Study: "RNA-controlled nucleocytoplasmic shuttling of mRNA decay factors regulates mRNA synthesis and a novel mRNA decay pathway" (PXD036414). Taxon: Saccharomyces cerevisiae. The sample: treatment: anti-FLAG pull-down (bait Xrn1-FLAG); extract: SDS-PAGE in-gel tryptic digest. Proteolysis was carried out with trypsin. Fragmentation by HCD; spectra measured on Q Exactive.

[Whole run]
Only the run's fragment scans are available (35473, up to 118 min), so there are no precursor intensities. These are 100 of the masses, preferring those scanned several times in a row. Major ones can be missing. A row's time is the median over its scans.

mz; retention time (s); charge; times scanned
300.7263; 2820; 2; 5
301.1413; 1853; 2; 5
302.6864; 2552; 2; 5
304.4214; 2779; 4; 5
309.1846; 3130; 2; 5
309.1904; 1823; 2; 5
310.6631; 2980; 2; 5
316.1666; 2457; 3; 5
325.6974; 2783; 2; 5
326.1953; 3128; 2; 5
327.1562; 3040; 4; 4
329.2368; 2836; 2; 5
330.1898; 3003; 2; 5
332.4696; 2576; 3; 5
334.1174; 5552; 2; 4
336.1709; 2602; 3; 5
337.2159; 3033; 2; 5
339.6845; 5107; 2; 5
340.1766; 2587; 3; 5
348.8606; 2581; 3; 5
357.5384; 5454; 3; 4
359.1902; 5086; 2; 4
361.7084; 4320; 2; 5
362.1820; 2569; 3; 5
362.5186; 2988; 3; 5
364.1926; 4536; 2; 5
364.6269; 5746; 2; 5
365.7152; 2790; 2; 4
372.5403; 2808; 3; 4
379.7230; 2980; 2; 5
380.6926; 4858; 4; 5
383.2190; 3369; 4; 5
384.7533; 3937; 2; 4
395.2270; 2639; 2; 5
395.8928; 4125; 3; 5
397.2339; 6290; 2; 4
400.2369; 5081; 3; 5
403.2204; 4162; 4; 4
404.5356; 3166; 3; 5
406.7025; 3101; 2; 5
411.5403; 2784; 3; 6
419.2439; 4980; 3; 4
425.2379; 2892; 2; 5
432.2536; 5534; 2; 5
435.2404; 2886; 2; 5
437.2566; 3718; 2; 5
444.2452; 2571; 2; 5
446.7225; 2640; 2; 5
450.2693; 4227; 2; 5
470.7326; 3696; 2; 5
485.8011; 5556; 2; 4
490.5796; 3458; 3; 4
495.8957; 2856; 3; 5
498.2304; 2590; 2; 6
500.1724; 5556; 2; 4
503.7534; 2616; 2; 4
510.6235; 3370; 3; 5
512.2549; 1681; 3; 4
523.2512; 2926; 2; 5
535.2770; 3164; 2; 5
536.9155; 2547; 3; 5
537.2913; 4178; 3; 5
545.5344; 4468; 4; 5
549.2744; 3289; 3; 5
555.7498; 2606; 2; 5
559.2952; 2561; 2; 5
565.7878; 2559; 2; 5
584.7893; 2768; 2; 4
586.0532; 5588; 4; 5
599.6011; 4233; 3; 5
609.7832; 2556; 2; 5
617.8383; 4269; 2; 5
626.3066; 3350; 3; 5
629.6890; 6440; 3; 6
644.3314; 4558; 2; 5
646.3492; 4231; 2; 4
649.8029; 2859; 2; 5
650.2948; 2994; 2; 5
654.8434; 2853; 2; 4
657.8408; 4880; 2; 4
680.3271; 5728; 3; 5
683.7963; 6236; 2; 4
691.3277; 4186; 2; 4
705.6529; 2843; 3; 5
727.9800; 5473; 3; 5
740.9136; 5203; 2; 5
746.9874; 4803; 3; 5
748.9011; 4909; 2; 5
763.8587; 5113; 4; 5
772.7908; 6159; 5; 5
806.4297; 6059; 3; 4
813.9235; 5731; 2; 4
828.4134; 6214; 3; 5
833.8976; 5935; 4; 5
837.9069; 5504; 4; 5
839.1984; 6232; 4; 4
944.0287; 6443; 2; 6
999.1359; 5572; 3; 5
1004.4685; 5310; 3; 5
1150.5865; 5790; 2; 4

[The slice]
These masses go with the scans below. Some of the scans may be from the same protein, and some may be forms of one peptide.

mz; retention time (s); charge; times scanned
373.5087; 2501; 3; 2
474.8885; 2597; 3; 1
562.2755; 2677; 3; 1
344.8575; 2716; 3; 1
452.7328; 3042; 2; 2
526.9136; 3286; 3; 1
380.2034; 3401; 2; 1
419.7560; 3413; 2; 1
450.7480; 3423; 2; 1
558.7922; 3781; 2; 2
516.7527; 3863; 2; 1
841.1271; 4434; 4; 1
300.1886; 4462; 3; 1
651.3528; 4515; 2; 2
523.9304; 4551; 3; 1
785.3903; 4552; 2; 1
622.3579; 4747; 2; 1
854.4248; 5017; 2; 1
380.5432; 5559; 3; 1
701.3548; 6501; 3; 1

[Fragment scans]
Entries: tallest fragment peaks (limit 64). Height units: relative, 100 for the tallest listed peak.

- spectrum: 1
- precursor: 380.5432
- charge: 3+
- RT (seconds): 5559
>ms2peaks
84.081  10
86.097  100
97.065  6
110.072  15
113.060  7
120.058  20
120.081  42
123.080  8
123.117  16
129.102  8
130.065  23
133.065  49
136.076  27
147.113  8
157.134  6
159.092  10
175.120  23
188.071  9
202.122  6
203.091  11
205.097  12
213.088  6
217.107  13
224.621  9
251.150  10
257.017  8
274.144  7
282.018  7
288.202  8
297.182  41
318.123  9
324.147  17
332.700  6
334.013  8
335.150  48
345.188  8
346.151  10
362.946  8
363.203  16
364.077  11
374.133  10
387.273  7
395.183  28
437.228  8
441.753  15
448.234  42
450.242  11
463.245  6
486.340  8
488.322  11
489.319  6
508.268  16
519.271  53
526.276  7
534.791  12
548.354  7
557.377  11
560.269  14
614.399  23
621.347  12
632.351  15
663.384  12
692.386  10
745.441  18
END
Best candidate: AWHLLALC[Carbamidomethyl]R
Estimated confidence: 99%
Assigned peaks: 86.097 [imm. L/I]; 110.072 [imm. H]; 159.092 [imm. W]; 175.120 [y1]; 224.621 [y3^2]; 251.150 [internal-HL]; 318.123 [y2-NH3]; 324.147 [internal-WH]; 335.150 [y2]; 395.183 [b3]; 437.228 [internal-WHL]; 441.753 [y7^2]; 448.234 [y3]; 508.268 [b4]; 519.271 [y4]; 526.276 [y8-NH3^2]; 534.791 [y8^2]; 621.347 [b5]; 632.351 [y5]; 692.386 [b6]; 745.441 [y6]

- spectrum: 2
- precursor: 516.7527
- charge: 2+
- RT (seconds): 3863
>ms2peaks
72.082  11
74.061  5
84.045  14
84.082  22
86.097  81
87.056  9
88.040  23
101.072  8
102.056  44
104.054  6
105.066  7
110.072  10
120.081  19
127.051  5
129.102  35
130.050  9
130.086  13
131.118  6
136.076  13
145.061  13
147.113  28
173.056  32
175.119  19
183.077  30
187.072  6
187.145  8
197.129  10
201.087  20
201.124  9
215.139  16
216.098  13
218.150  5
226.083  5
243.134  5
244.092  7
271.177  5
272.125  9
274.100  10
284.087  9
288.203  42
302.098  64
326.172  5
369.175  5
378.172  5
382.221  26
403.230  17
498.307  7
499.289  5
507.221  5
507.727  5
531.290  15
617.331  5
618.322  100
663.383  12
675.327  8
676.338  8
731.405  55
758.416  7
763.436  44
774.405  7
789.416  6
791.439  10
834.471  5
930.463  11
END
Best candidate: DGEISQDLR
Estimated confidence: 99%
Assigned peaks: 84.045 [imm. E-H2O]; 86.097 [imm. L/I]; 88.040 [a1]; 101.072 [imm. Q]; 102.056 [imm. E]; 145.061 [a2]; 173.056 [b2]; 175.119 [y1]; 187.072 [internal-GE]; 201.124 [internal-IS]; 215.139 [internal-EI-CO]; 216.098 [internal-SQ]; 243.134 [internal-EI]; 244.092 [internal-QD]; 271.177 [y2-NH3]; 274.100 [a3]; 284.087 [b3-H2O]; 288.203 [y2]; 302.098 [b3]; 403.230 [y3]; 531.290 [y4]; 618.322 [y5]; 731.405 [y6]

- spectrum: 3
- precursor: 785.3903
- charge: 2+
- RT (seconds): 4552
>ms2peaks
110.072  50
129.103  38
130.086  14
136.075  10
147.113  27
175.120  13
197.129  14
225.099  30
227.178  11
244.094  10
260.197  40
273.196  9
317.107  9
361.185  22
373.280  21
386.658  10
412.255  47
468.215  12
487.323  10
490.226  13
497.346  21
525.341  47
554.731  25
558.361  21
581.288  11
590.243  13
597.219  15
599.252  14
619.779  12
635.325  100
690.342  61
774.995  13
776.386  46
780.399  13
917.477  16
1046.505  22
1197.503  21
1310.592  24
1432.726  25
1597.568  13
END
Best candidate: HSNEEVEETAAILK
Estimated confidence: 90%
Assigned peaks: 110.072 [imm. H]; 129.103 [y1-H2O]; 130.086 [y1-NH3]; 147.113 [y1]; 225.099 [b2]; 260.197 [y2]; 373.280 [y3]; 554.731 [b10-H2O^2]; 590.243 [b11-H2O^2]; 597.219 [b5]; 599.252 [b11^2]; 776.386 [parent-H2O^2]; 1197.503 [b11]; 1310.592 [b12]; 1432.726 [y13]

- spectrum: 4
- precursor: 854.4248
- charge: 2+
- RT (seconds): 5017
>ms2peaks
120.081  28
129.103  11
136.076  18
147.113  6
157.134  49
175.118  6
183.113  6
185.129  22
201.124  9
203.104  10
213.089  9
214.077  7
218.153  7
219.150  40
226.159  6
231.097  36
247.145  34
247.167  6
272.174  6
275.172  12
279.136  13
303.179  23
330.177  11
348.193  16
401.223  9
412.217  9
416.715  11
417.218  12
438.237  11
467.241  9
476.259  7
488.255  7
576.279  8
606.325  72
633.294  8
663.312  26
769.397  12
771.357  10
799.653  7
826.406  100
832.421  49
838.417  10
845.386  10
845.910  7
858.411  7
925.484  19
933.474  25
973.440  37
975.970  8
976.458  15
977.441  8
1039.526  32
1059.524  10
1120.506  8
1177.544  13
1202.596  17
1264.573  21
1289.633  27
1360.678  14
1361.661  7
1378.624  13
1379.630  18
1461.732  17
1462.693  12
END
Best candidate: FVTASYNVGYPAYGAK
Estimated confidence: 99%
Assigned peaks: 120.081 [imm. F]; 129.103 [y1-H2O]; 136.076 [imm. Y]; 147.113 [y1]; 201.124 [y2-NH3]; 218.153 [y2]; 219.150 [a2]; 247.145 [b2]; 275.172 [y3]; 330.177 [b3-H2O]; 348.193 [b3]; 401.223 [b4-H2O]; 417.218 [internal-VGYP]; 438.237 [y4]; 488.255 [b5-H2O]; 606.325 [y6]; 769.397 [y7]; 826.406 [y8]; 845.910 [parent-NH3^2]; 925.484 [y9]; 1039.526 [y10]; 1202.596 [y11]; 1289.633 [y12]; 1360.678 [y13]

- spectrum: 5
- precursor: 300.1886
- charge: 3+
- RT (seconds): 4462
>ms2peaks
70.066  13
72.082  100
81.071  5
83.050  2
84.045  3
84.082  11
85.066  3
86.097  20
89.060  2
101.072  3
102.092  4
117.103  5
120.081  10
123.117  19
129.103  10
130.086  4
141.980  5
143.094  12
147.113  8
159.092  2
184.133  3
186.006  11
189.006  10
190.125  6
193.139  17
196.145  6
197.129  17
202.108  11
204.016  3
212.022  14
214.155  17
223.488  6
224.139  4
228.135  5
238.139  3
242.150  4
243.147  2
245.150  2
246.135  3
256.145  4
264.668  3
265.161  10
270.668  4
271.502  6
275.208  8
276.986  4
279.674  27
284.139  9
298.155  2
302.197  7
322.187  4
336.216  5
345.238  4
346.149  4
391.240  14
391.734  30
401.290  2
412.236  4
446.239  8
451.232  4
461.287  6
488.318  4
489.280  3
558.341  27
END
Best candidate: VQLPWKK
Estimated confidence: 99%
Assigned peaks: 70.066 [imm. P]; 72.082 [imm. V]; 84.045 [imm. Q-NH3]; 84.082 [imm. K-NH3]; 86.097 [imm. L/I]; 101.072 [imm. Q]; 129.103 [y1-H2O]; 130.086 [y1-NH3]; 147.113 [y1]; 159.092 [imm. W]; 214.155 [internal-QL-CO]; 228.135 [b2]; 242.150 [internal-QL]; 256.145 [internal-PW-CO]; 275.208 [y2]; 279.674 [y4^2]; 284.139 [internal-PW]; 336.216 [y5^2]; 391.734 [y6-NH3^2]; 412.236 [internal-PWK]; 461.287 [y3]; 558.341 [y4]

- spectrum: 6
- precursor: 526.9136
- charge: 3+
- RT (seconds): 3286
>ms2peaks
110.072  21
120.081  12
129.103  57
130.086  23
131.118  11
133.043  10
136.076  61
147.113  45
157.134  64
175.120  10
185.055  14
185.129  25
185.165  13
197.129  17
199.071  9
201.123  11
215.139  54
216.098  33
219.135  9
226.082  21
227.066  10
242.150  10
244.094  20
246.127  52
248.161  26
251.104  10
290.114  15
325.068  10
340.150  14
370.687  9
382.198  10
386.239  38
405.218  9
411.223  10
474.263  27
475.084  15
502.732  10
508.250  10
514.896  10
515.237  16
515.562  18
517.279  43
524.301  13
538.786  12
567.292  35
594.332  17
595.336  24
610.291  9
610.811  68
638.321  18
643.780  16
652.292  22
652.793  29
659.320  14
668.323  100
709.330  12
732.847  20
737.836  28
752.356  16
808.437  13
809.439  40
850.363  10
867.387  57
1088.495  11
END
Best candidate: NEDSGEVDRESITK
Estimated confidence: 99%
Assigned peaks: 129.103 [y1-H2O]; 130.086 [y1-NH3]; 147.113 [y1]; 216.098 [a2]; 226.082 [b2-H2O]; 227.066 [b2-NH3]; 244.094 [b2]; 248.161 [y2]; 474.263 [y8^2]; 538.786 [y9^2]; 567.292 [y10^2]; 610.811 [y11^2]; 659.320 [y12-H2O^2]; 668.323 [y12^2]; 732.847 [y13^2]

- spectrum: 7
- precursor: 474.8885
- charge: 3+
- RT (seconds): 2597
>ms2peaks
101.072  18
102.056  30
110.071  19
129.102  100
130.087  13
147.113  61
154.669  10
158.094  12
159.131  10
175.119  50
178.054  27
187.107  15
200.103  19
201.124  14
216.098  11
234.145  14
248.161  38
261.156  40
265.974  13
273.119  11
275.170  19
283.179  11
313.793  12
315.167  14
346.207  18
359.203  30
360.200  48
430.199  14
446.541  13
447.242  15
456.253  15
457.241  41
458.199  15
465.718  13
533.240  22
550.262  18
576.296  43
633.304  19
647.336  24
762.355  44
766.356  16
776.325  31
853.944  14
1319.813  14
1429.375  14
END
Best candidate: KM[Oxidation]QEQDATEAQK
Estimated confidence: 99%
Assigned peaks: 101.072 [imm. Q]; 102.056 [imm. E]; 129.102 [y1-H2O]; 130.087 [y1-NH3]; 147.113 [y1]; 275.170 [y2]; 315.167 [y6-H2O^2]; 346.207 [y3]; 457.241 [y4-H2O]; 533.240 [b4]; 576.296 [y5]; 647.336 [y6]; 762.355 [y7]; 776.325 [b6]

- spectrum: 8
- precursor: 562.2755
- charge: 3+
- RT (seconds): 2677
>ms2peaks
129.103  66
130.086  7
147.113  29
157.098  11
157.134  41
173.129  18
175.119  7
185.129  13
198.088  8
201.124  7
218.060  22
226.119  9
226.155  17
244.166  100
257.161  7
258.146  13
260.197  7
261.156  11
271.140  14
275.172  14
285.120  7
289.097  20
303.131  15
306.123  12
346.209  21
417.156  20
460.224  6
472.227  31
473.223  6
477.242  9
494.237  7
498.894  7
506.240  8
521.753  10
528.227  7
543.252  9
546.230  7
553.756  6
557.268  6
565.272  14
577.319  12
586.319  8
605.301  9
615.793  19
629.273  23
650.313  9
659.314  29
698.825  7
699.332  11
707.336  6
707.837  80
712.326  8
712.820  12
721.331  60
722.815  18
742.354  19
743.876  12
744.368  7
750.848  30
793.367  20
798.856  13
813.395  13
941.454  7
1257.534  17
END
Best candidate: VGNPSTSTQAHQSQSR
Estimated confidence: 90%
Assigned peaks: 129.103 [a2]; 157.098 [b2]; 175.119 [y1]; 271.140 [b3]; 285.120 [internal-SQS-H2O]; 303.131 [internal-SQS]; 472.227 [y13^3]; 477.242 [y4]; 521.753 [y9^2]; 565.272 [y10^2]; 605.301 [y5]; 615.793 [y11^2]; 650.313 [y12-H2O^2]; 659.314 [y12^2]; 698.825 [y13-H2O^2]; 699.332 [y13-NH3^2]; 707.837 [y13^2]; 712.326 [b14^2]; 742.354 [y6]; 793.367 [y15^2]; 813.395 [y7]; 941.454 [y8]

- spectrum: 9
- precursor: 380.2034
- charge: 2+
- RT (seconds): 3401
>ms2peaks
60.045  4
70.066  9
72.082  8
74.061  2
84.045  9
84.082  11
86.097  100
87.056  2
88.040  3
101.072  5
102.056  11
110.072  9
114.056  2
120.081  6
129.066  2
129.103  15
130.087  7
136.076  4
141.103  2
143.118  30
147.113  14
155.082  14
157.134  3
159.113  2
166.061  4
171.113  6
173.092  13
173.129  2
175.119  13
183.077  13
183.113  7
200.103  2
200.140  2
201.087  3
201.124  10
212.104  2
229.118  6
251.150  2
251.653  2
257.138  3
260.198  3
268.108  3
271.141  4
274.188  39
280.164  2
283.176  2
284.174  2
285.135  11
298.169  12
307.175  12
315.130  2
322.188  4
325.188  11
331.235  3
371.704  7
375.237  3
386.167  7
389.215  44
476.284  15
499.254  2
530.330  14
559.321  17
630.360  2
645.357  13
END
Best candidate: EAGIDVR
Estimated confidence: 99%
Assigned peaks: 72.082 [imm. V]; 84.045 [imm. E-H2O]; 86.097 [imm. L/I]; 88.040 [imm. D]; 101.072 [internal-AG-CO]; 102.056 [a1]; 129.066 [internal-AG]; 143.118 [internal-GI-CO]; 171.113 [internal-GI]; 173.092 [a2]; 175.119 [y1]; 183.077 [b2-H2O]; 201.087 [b2]; 201.124 [internal-ID-CO]; 229.118 [internal-ID]; 251.653 [y4^2]; 274.188 [y2]; 280.164 [y5^2]; 389.215 [y3]; 559.321 [y5]; 630.360 [y6]

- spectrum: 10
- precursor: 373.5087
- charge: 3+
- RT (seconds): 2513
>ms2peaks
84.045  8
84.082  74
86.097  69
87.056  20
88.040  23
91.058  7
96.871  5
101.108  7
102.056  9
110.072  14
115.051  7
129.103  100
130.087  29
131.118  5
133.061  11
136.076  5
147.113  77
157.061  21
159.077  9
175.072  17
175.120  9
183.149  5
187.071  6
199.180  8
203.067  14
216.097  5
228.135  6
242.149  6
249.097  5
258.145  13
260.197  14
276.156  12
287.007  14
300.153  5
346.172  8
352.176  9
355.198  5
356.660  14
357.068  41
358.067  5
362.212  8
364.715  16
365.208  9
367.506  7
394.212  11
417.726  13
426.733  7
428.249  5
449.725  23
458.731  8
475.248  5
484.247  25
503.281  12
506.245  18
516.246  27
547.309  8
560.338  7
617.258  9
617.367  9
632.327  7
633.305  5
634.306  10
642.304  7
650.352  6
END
Best candidate: SDEHM[Oxidation]DKIK
Estimated confidence: 99%
Assigned peaks: 84.045 [imm. E-H2O]; 84.082 [imm. K-NH3]; 86.097 [imm. L/I]; 88.040 [imm. D]; 101.108 [imm. K]; 102.056 [imm. E]; 110.072 [imm. H]; 129.103 [y1-H2O]; 130.087 [y1-NH3]; 147.113 [y1]; 175.072 [a2]; 203.067 [b2]; 260.197 [y2]; 352.176 [parent-CH4SO^3]; 362.212 [y6-CH4SO^2]; 367.506 [parent-H2O^3]; 394.212 [y6^2]; 426.733 [y7-CH4SO^2]; 449.725 [y7-H2O^2]; 458.731 [y7^2]; 484.247 [y8-CH4SO^2]; 516.246 [y8^2]; 650.352 [y5]

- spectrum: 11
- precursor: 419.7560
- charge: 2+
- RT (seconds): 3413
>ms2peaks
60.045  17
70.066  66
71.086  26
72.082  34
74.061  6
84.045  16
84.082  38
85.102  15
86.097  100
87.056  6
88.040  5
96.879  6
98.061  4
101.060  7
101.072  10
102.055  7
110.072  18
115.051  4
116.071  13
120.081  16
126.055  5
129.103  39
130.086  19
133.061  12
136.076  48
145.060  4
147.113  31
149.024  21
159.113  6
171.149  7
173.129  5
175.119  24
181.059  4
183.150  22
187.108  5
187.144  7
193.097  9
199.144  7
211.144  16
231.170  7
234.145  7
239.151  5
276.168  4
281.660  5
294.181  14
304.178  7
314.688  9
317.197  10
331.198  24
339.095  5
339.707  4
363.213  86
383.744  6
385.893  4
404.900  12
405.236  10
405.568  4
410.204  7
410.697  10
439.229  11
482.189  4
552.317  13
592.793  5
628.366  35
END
Best candidate: IPPTVPSK
Estimated confidence: 90%
Assigned peaks: 60.045 [imm. S]; 70.066 [imm. P]; 72.082 [imm. V]; 74.061 [imm. T]; 84.082 [imm. K-NH3]; 86.097 [imm. L/I]; 129.103 [y1-H2O]; 130.086 [y1-NH3]; 147.113 [y1]; 183.150 [a2]; 211.144 [b2]; 234.145 [y2]; 314.688 [y6^2]; 331.198 [y3]; 363.213 [y7^2]; 628.366 [y6]

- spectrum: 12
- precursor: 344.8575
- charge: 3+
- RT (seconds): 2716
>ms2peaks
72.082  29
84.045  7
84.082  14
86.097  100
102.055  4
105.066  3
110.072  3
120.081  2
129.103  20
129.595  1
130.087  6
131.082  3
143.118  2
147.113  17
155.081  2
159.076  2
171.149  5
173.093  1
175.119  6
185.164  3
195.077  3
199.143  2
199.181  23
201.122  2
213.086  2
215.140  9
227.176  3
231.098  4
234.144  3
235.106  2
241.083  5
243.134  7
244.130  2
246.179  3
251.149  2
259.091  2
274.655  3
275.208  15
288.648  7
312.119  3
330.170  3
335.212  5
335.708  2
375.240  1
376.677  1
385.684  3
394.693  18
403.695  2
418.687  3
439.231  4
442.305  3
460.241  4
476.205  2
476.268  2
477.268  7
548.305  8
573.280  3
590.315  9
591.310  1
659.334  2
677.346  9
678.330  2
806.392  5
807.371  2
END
Best candidate: LIEEASDKK
Estimated confidence: 99%
Assigned peaks: 84.045 [imm. E-H2O]; 84.082 [imm. K-NH3]; 86.097 [imm. L/I]; 102.055 [imm. E]; 129.103 [y1-H2O]; 129.595 [y2-NH3^2]; 130.087 [y1-NH3]; 131.082 [internal-AS-CO]; 147.113 [y1]; 159.076 [internal-AS]; 199.181 [a2]; 215.140 [internal-IE-CO]; 227.176 [b2]; 231.098 [internal-EE-CO]; 241.083 [internal-EE-H2O]; 243.134 [internal-IE]; 244.130 [internal-DK]; 259.091 [internal-EE]; 274.655 [y5^2]; 275.208 [y2]; 330.170 [y6-H2O^2]; 394.693 [y7-H2O^2]; 403.695 [y7^2]; 460.241 [y8^2]; 477.268 [y4]; 548.305 [y5]; 659.334 [y6-H2O]; 677.346 [y6]; 806.392 [y7]

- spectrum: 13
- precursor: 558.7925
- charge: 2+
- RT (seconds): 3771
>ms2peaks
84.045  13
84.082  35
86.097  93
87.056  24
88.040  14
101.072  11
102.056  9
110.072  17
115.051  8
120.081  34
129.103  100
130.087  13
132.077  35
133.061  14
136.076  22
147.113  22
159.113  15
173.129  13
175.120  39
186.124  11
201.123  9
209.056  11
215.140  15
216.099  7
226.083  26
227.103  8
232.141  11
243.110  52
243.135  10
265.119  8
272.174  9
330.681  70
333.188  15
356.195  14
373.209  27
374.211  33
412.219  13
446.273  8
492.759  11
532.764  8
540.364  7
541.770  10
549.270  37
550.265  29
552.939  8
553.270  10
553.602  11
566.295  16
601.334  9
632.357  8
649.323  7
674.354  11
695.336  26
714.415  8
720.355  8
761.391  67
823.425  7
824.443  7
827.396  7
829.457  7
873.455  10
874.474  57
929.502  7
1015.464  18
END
Best candidate: NQLSNNLTGR
Estimated confidence: 99%
Assigned peaks: 84.045 [imm. Q-NH3]; 86.097 [imm. L/I]; 87.056 [a1]; 101.072 [imm. Q]; 175.120 [y1]; 226.083 [b2-NH3]; 232.141 [y2]; 243.110 [b2]; 333.188 [y3]; 356.195 [b3]; 446.273 [y4]; 492.759 [y9-H2O^2]; 674.354 [y6]; 761.391 [y7]; 874.474 [y8]

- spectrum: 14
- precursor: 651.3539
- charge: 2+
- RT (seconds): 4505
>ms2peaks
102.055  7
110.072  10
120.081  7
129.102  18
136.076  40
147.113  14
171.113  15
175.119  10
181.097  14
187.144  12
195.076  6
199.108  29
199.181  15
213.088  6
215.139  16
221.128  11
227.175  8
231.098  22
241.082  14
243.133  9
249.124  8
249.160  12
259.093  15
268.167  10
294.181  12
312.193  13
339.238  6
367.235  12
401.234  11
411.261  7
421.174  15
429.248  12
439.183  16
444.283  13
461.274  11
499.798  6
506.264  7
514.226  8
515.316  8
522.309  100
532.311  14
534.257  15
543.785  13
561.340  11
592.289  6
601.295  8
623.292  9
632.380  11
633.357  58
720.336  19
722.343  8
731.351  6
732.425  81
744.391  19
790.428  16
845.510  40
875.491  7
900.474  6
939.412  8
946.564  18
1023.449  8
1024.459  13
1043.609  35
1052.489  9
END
Best candidate: EEPTIVTASNLK
Estimated confidence: 99%
Assigned peaks: 102.055 [a1]; 129.102 [y1-H2O]; 147.113 [y1]; 171.113 [internal-PT-CO]; 181.097 [internal-PT-H2O]; 187.144 [internal-TI-CO]; 199.108 [internal-PT]; 215.139 [internal-TI]; 231.098 [a2]; 241.082 [b2-H2O]; 259.093 [b2]; 294.181 [internal-PTI-H2O]; 312.193 [internal-PTI]; 411.261 [internal-PTIV]; 439.183 [b4-H2O]; 461.274 [y4]; 522.309 [y10^2]; 532.311 [y5]; 633.357 [y6]; 732.425 [y7]; 845.510 [y8]; 946.564 [y9]; 1043.609 [y10]

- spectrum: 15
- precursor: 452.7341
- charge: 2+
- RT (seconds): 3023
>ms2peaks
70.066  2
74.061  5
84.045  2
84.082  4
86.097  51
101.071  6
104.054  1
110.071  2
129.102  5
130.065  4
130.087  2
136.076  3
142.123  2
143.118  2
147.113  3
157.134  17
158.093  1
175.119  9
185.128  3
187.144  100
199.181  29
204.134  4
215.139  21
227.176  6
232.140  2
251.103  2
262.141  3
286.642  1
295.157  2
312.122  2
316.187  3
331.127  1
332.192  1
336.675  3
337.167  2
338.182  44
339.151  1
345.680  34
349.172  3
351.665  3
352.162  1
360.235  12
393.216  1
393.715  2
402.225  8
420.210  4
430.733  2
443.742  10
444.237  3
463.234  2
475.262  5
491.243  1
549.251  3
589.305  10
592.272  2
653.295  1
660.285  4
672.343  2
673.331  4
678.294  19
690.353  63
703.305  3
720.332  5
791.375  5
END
Relative to scan 12, this peptide measures about 128.10 Da lighter. The peaks in common include that scan's b2 and y1. Shifted by that mass: that scan's y4 to 349.172 (y3 here), y5 to 420.210 (y4 here), y6 to 549.251 (y5 here), y7 to 678.294 (y6 here).
Best candidate: LIEEASDK
Estimated confidence: 99%
Assigned peaks: 84.045 [imm. E-H2O]; 84.082 [imm. K-NH3]; 86.097 [imm. L/I]; 129.102 [y1-H2O]; 130.087 [y1-NH3]; 147.113 [y1]; 199.181 [a2]; 227.176 [b2]; 262.141 [y2]; 349.172 [y3]; 420.210 [y4]; 549.251 [y5]; 660.285 [y6-H2O]; 678.294 [y6]; 791.375 [y7]

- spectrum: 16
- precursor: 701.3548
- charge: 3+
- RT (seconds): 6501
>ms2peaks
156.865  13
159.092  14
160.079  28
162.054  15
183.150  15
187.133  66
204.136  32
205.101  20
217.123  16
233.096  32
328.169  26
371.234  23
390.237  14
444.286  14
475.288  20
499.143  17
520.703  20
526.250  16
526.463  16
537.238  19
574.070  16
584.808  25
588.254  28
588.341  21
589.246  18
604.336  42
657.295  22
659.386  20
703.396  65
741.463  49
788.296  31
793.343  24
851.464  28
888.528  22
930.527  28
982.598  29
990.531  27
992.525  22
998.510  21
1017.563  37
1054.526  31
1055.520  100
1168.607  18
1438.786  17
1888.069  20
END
Best candidate: M[Oxidation]SSFGDFIALSNIVDVATAK
Estimated confidence: 90%
Assigned peaks: 390.237 [y4]; 604.336 [y6]; 703.396 [y7]; 788.296 [b7]; 930.527 [y9]; 1017.563 [y10]

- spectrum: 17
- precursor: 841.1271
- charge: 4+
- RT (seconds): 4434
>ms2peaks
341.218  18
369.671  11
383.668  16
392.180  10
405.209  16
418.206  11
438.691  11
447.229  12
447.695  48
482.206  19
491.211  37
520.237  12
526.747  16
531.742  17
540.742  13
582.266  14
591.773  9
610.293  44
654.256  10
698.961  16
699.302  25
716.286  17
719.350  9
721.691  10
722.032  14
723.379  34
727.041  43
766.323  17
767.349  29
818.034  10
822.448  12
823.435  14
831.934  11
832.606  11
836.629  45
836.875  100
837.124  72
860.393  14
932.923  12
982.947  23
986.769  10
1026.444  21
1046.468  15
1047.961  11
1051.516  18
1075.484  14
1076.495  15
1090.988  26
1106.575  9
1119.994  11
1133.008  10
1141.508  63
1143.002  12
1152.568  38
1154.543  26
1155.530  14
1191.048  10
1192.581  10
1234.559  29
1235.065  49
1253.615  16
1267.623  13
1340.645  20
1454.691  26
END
Best candidate: HSFQEHQSVTSETNTDEHIKDIYDDTER
Estimated confidence: 99%
Assigned peaks: 383.668 [b6^2]; 392.180 [internal-DIY]; 405.209 [y3]; 438.691 [b7-H2O^2]; 447.695 [b7^2]; 482.206 [b4-H2O]; 491.211 [b8^2]; 520.237 [y4]; 531.742 [b9-H2O^2]; 540.742 [b9^2]; 582.266 [b10-H2O^2]; 698.961 [b18^3]; 699.302 [b12^2]; 766.323 [b6]; 767.349 [y12^2]; 836.629 [parent-H2O^4]; 836.875 [parent-NH3^4]; 837.124 [parent-NH3^4 iso1]; 982.947 [y16^2]; 1026.444 [y8]; 1046.468 [y26^3]; 1047.961 [b18^2]; 1075.484 [y27^3]; 1090.988 [y18^2]; 1133.008 [y19-NH3^2]; 1141.508 [y19^2]; 1154.543 [y9]; 1191.048 [y20^2]; 1234.559 [y21^2]; 1235.065 [y21^2 iso1]; 1267.623 [y10]

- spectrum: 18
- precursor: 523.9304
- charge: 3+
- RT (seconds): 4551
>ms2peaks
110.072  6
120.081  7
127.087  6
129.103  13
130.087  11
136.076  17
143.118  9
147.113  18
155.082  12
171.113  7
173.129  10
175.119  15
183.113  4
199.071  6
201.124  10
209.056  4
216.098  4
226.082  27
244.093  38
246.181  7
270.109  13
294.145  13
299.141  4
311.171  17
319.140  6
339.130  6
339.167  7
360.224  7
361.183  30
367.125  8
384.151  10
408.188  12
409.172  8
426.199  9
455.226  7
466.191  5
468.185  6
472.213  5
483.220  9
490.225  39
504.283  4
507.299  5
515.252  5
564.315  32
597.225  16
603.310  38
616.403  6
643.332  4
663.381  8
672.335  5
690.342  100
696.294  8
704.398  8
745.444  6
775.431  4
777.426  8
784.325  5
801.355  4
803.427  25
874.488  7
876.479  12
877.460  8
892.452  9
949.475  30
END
Best candidate: HSNEEVEETAAILK
Estimated confidence: 90%
Assigned peaks: 110.072 [imm. H]; 129.103 [y1-H2O]; 130.087 [y1-NH3]; 147.113 [y1]; 226.082 [b4-NH3^2]; 468.185 [b4]; 597.225 [b5]; 616.403 [y6]; 696.294 [b6]; 745.444 [y7]; 874.488 [y8]

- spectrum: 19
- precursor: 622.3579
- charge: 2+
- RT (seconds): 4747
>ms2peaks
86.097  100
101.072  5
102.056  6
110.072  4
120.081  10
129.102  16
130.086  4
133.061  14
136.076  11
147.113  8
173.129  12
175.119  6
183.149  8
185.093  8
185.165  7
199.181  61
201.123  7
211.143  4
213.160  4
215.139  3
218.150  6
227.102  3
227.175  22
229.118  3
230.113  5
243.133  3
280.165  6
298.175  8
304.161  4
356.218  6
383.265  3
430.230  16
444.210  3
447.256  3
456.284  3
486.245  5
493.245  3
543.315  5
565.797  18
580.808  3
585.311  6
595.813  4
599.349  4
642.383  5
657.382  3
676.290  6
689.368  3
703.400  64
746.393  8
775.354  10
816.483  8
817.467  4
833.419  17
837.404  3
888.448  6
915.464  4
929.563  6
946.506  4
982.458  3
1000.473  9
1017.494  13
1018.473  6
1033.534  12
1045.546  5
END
Best candidate: not identified

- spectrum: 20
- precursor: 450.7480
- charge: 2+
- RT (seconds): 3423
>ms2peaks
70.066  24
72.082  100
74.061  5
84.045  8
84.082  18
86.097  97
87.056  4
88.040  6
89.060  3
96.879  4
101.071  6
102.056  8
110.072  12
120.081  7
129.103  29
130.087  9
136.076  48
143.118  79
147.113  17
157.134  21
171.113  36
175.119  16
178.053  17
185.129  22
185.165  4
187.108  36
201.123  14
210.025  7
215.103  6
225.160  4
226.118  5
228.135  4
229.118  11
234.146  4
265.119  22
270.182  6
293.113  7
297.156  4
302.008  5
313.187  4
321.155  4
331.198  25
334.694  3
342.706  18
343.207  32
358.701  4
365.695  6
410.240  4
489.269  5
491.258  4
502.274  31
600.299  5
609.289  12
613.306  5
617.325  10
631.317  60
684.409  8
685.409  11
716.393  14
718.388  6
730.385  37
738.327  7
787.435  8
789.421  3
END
Best candidate: GLVENNVR
Estimated confidence: 95%
Assigned peaks: 72.082 [imm. V]; 84.045 [imm. E-H2O]; 86.097 [imm. L/I]; 87.056 [imm. N]; 102.056 [imm. E]; 143.118 [a2]; 171.113 [b2]; 175.119 [y1]; 201.123 [internal-VE-CO]; 229.118 [internal-VE]; 270.182 [b3]; 365.695 [y6^2]; 502.274 [y4]; 613.306 [y5-H2O]; 631.317 [y5]; 730.385 [y6]

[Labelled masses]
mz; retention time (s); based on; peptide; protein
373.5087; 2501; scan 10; SDEHM[Oxidation]DKIK; EBP2
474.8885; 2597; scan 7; KM[Oxidation]QEQDATEAQK; EBP2
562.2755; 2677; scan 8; VGNPSTSTQAHQSQSR; EUC1
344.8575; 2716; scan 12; LIEEASDKK; EBP2
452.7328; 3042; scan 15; LIEEASDK; EBP2
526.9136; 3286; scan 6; NEDSGEVDRESITK; ORC4
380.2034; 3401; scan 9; EAGIDVR; MAP2
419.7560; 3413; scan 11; IPPTVPSK; YPP1
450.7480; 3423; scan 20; GLVENNVR; ADE16
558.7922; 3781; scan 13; NQLSNNLTGR; ORC4
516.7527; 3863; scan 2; DGEISQDLR; ADE16
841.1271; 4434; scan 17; HSFQEHQSVTSETNTDEHIKDIYDDTER; EBP2
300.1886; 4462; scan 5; VQLPWKK; EBP2
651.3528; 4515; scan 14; EEPTIVTASNLK; EBP2
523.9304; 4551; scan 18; HSNEEVEETAAILK; ORC4
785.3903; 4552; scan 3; HSNEEVEETAAILK; ORC4
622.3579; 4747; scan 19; unknown; -
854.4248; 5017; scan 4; FVTASYNVGYPAYGAK; SEC12
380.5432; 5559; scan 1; AWHLLALC[Carbamidomethyl]R; YPP1
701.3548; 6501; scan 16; M[Oxidation]SSFGDFIALSNIVDVATAK; ADE16

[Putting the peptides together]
- Scans 1 and 11: 2 peptides of Cargo-transport protein YPP1 (YPP1, P46951). These scans cover residues 8-15 and 528-536 of its 817 residues.
- Scans 2, 16 and 20: 3 peptides of Bifunctional purine biosynthesis protein ADE16 (ADE16, P54113). These scans cover residues 24-31, 162-170 and 311-330 of its 591 residues.
- Scans 3, 6, 13 and 18: 3 peptides of Origin recognition complex subunit 4 (ORC4, P54791). These scans cover residues 20-33, 196-209 and 370-379 of its 529 residues.
- Scans 5, 7, 10, 12, 14, 15 and 17: 7 peptides of rRNA-processing protein EBP2 (EBP2, P36049). These scans cover residues 38-49, 90-101, 208-242, 281-289 and 292-300 of its 427 residues.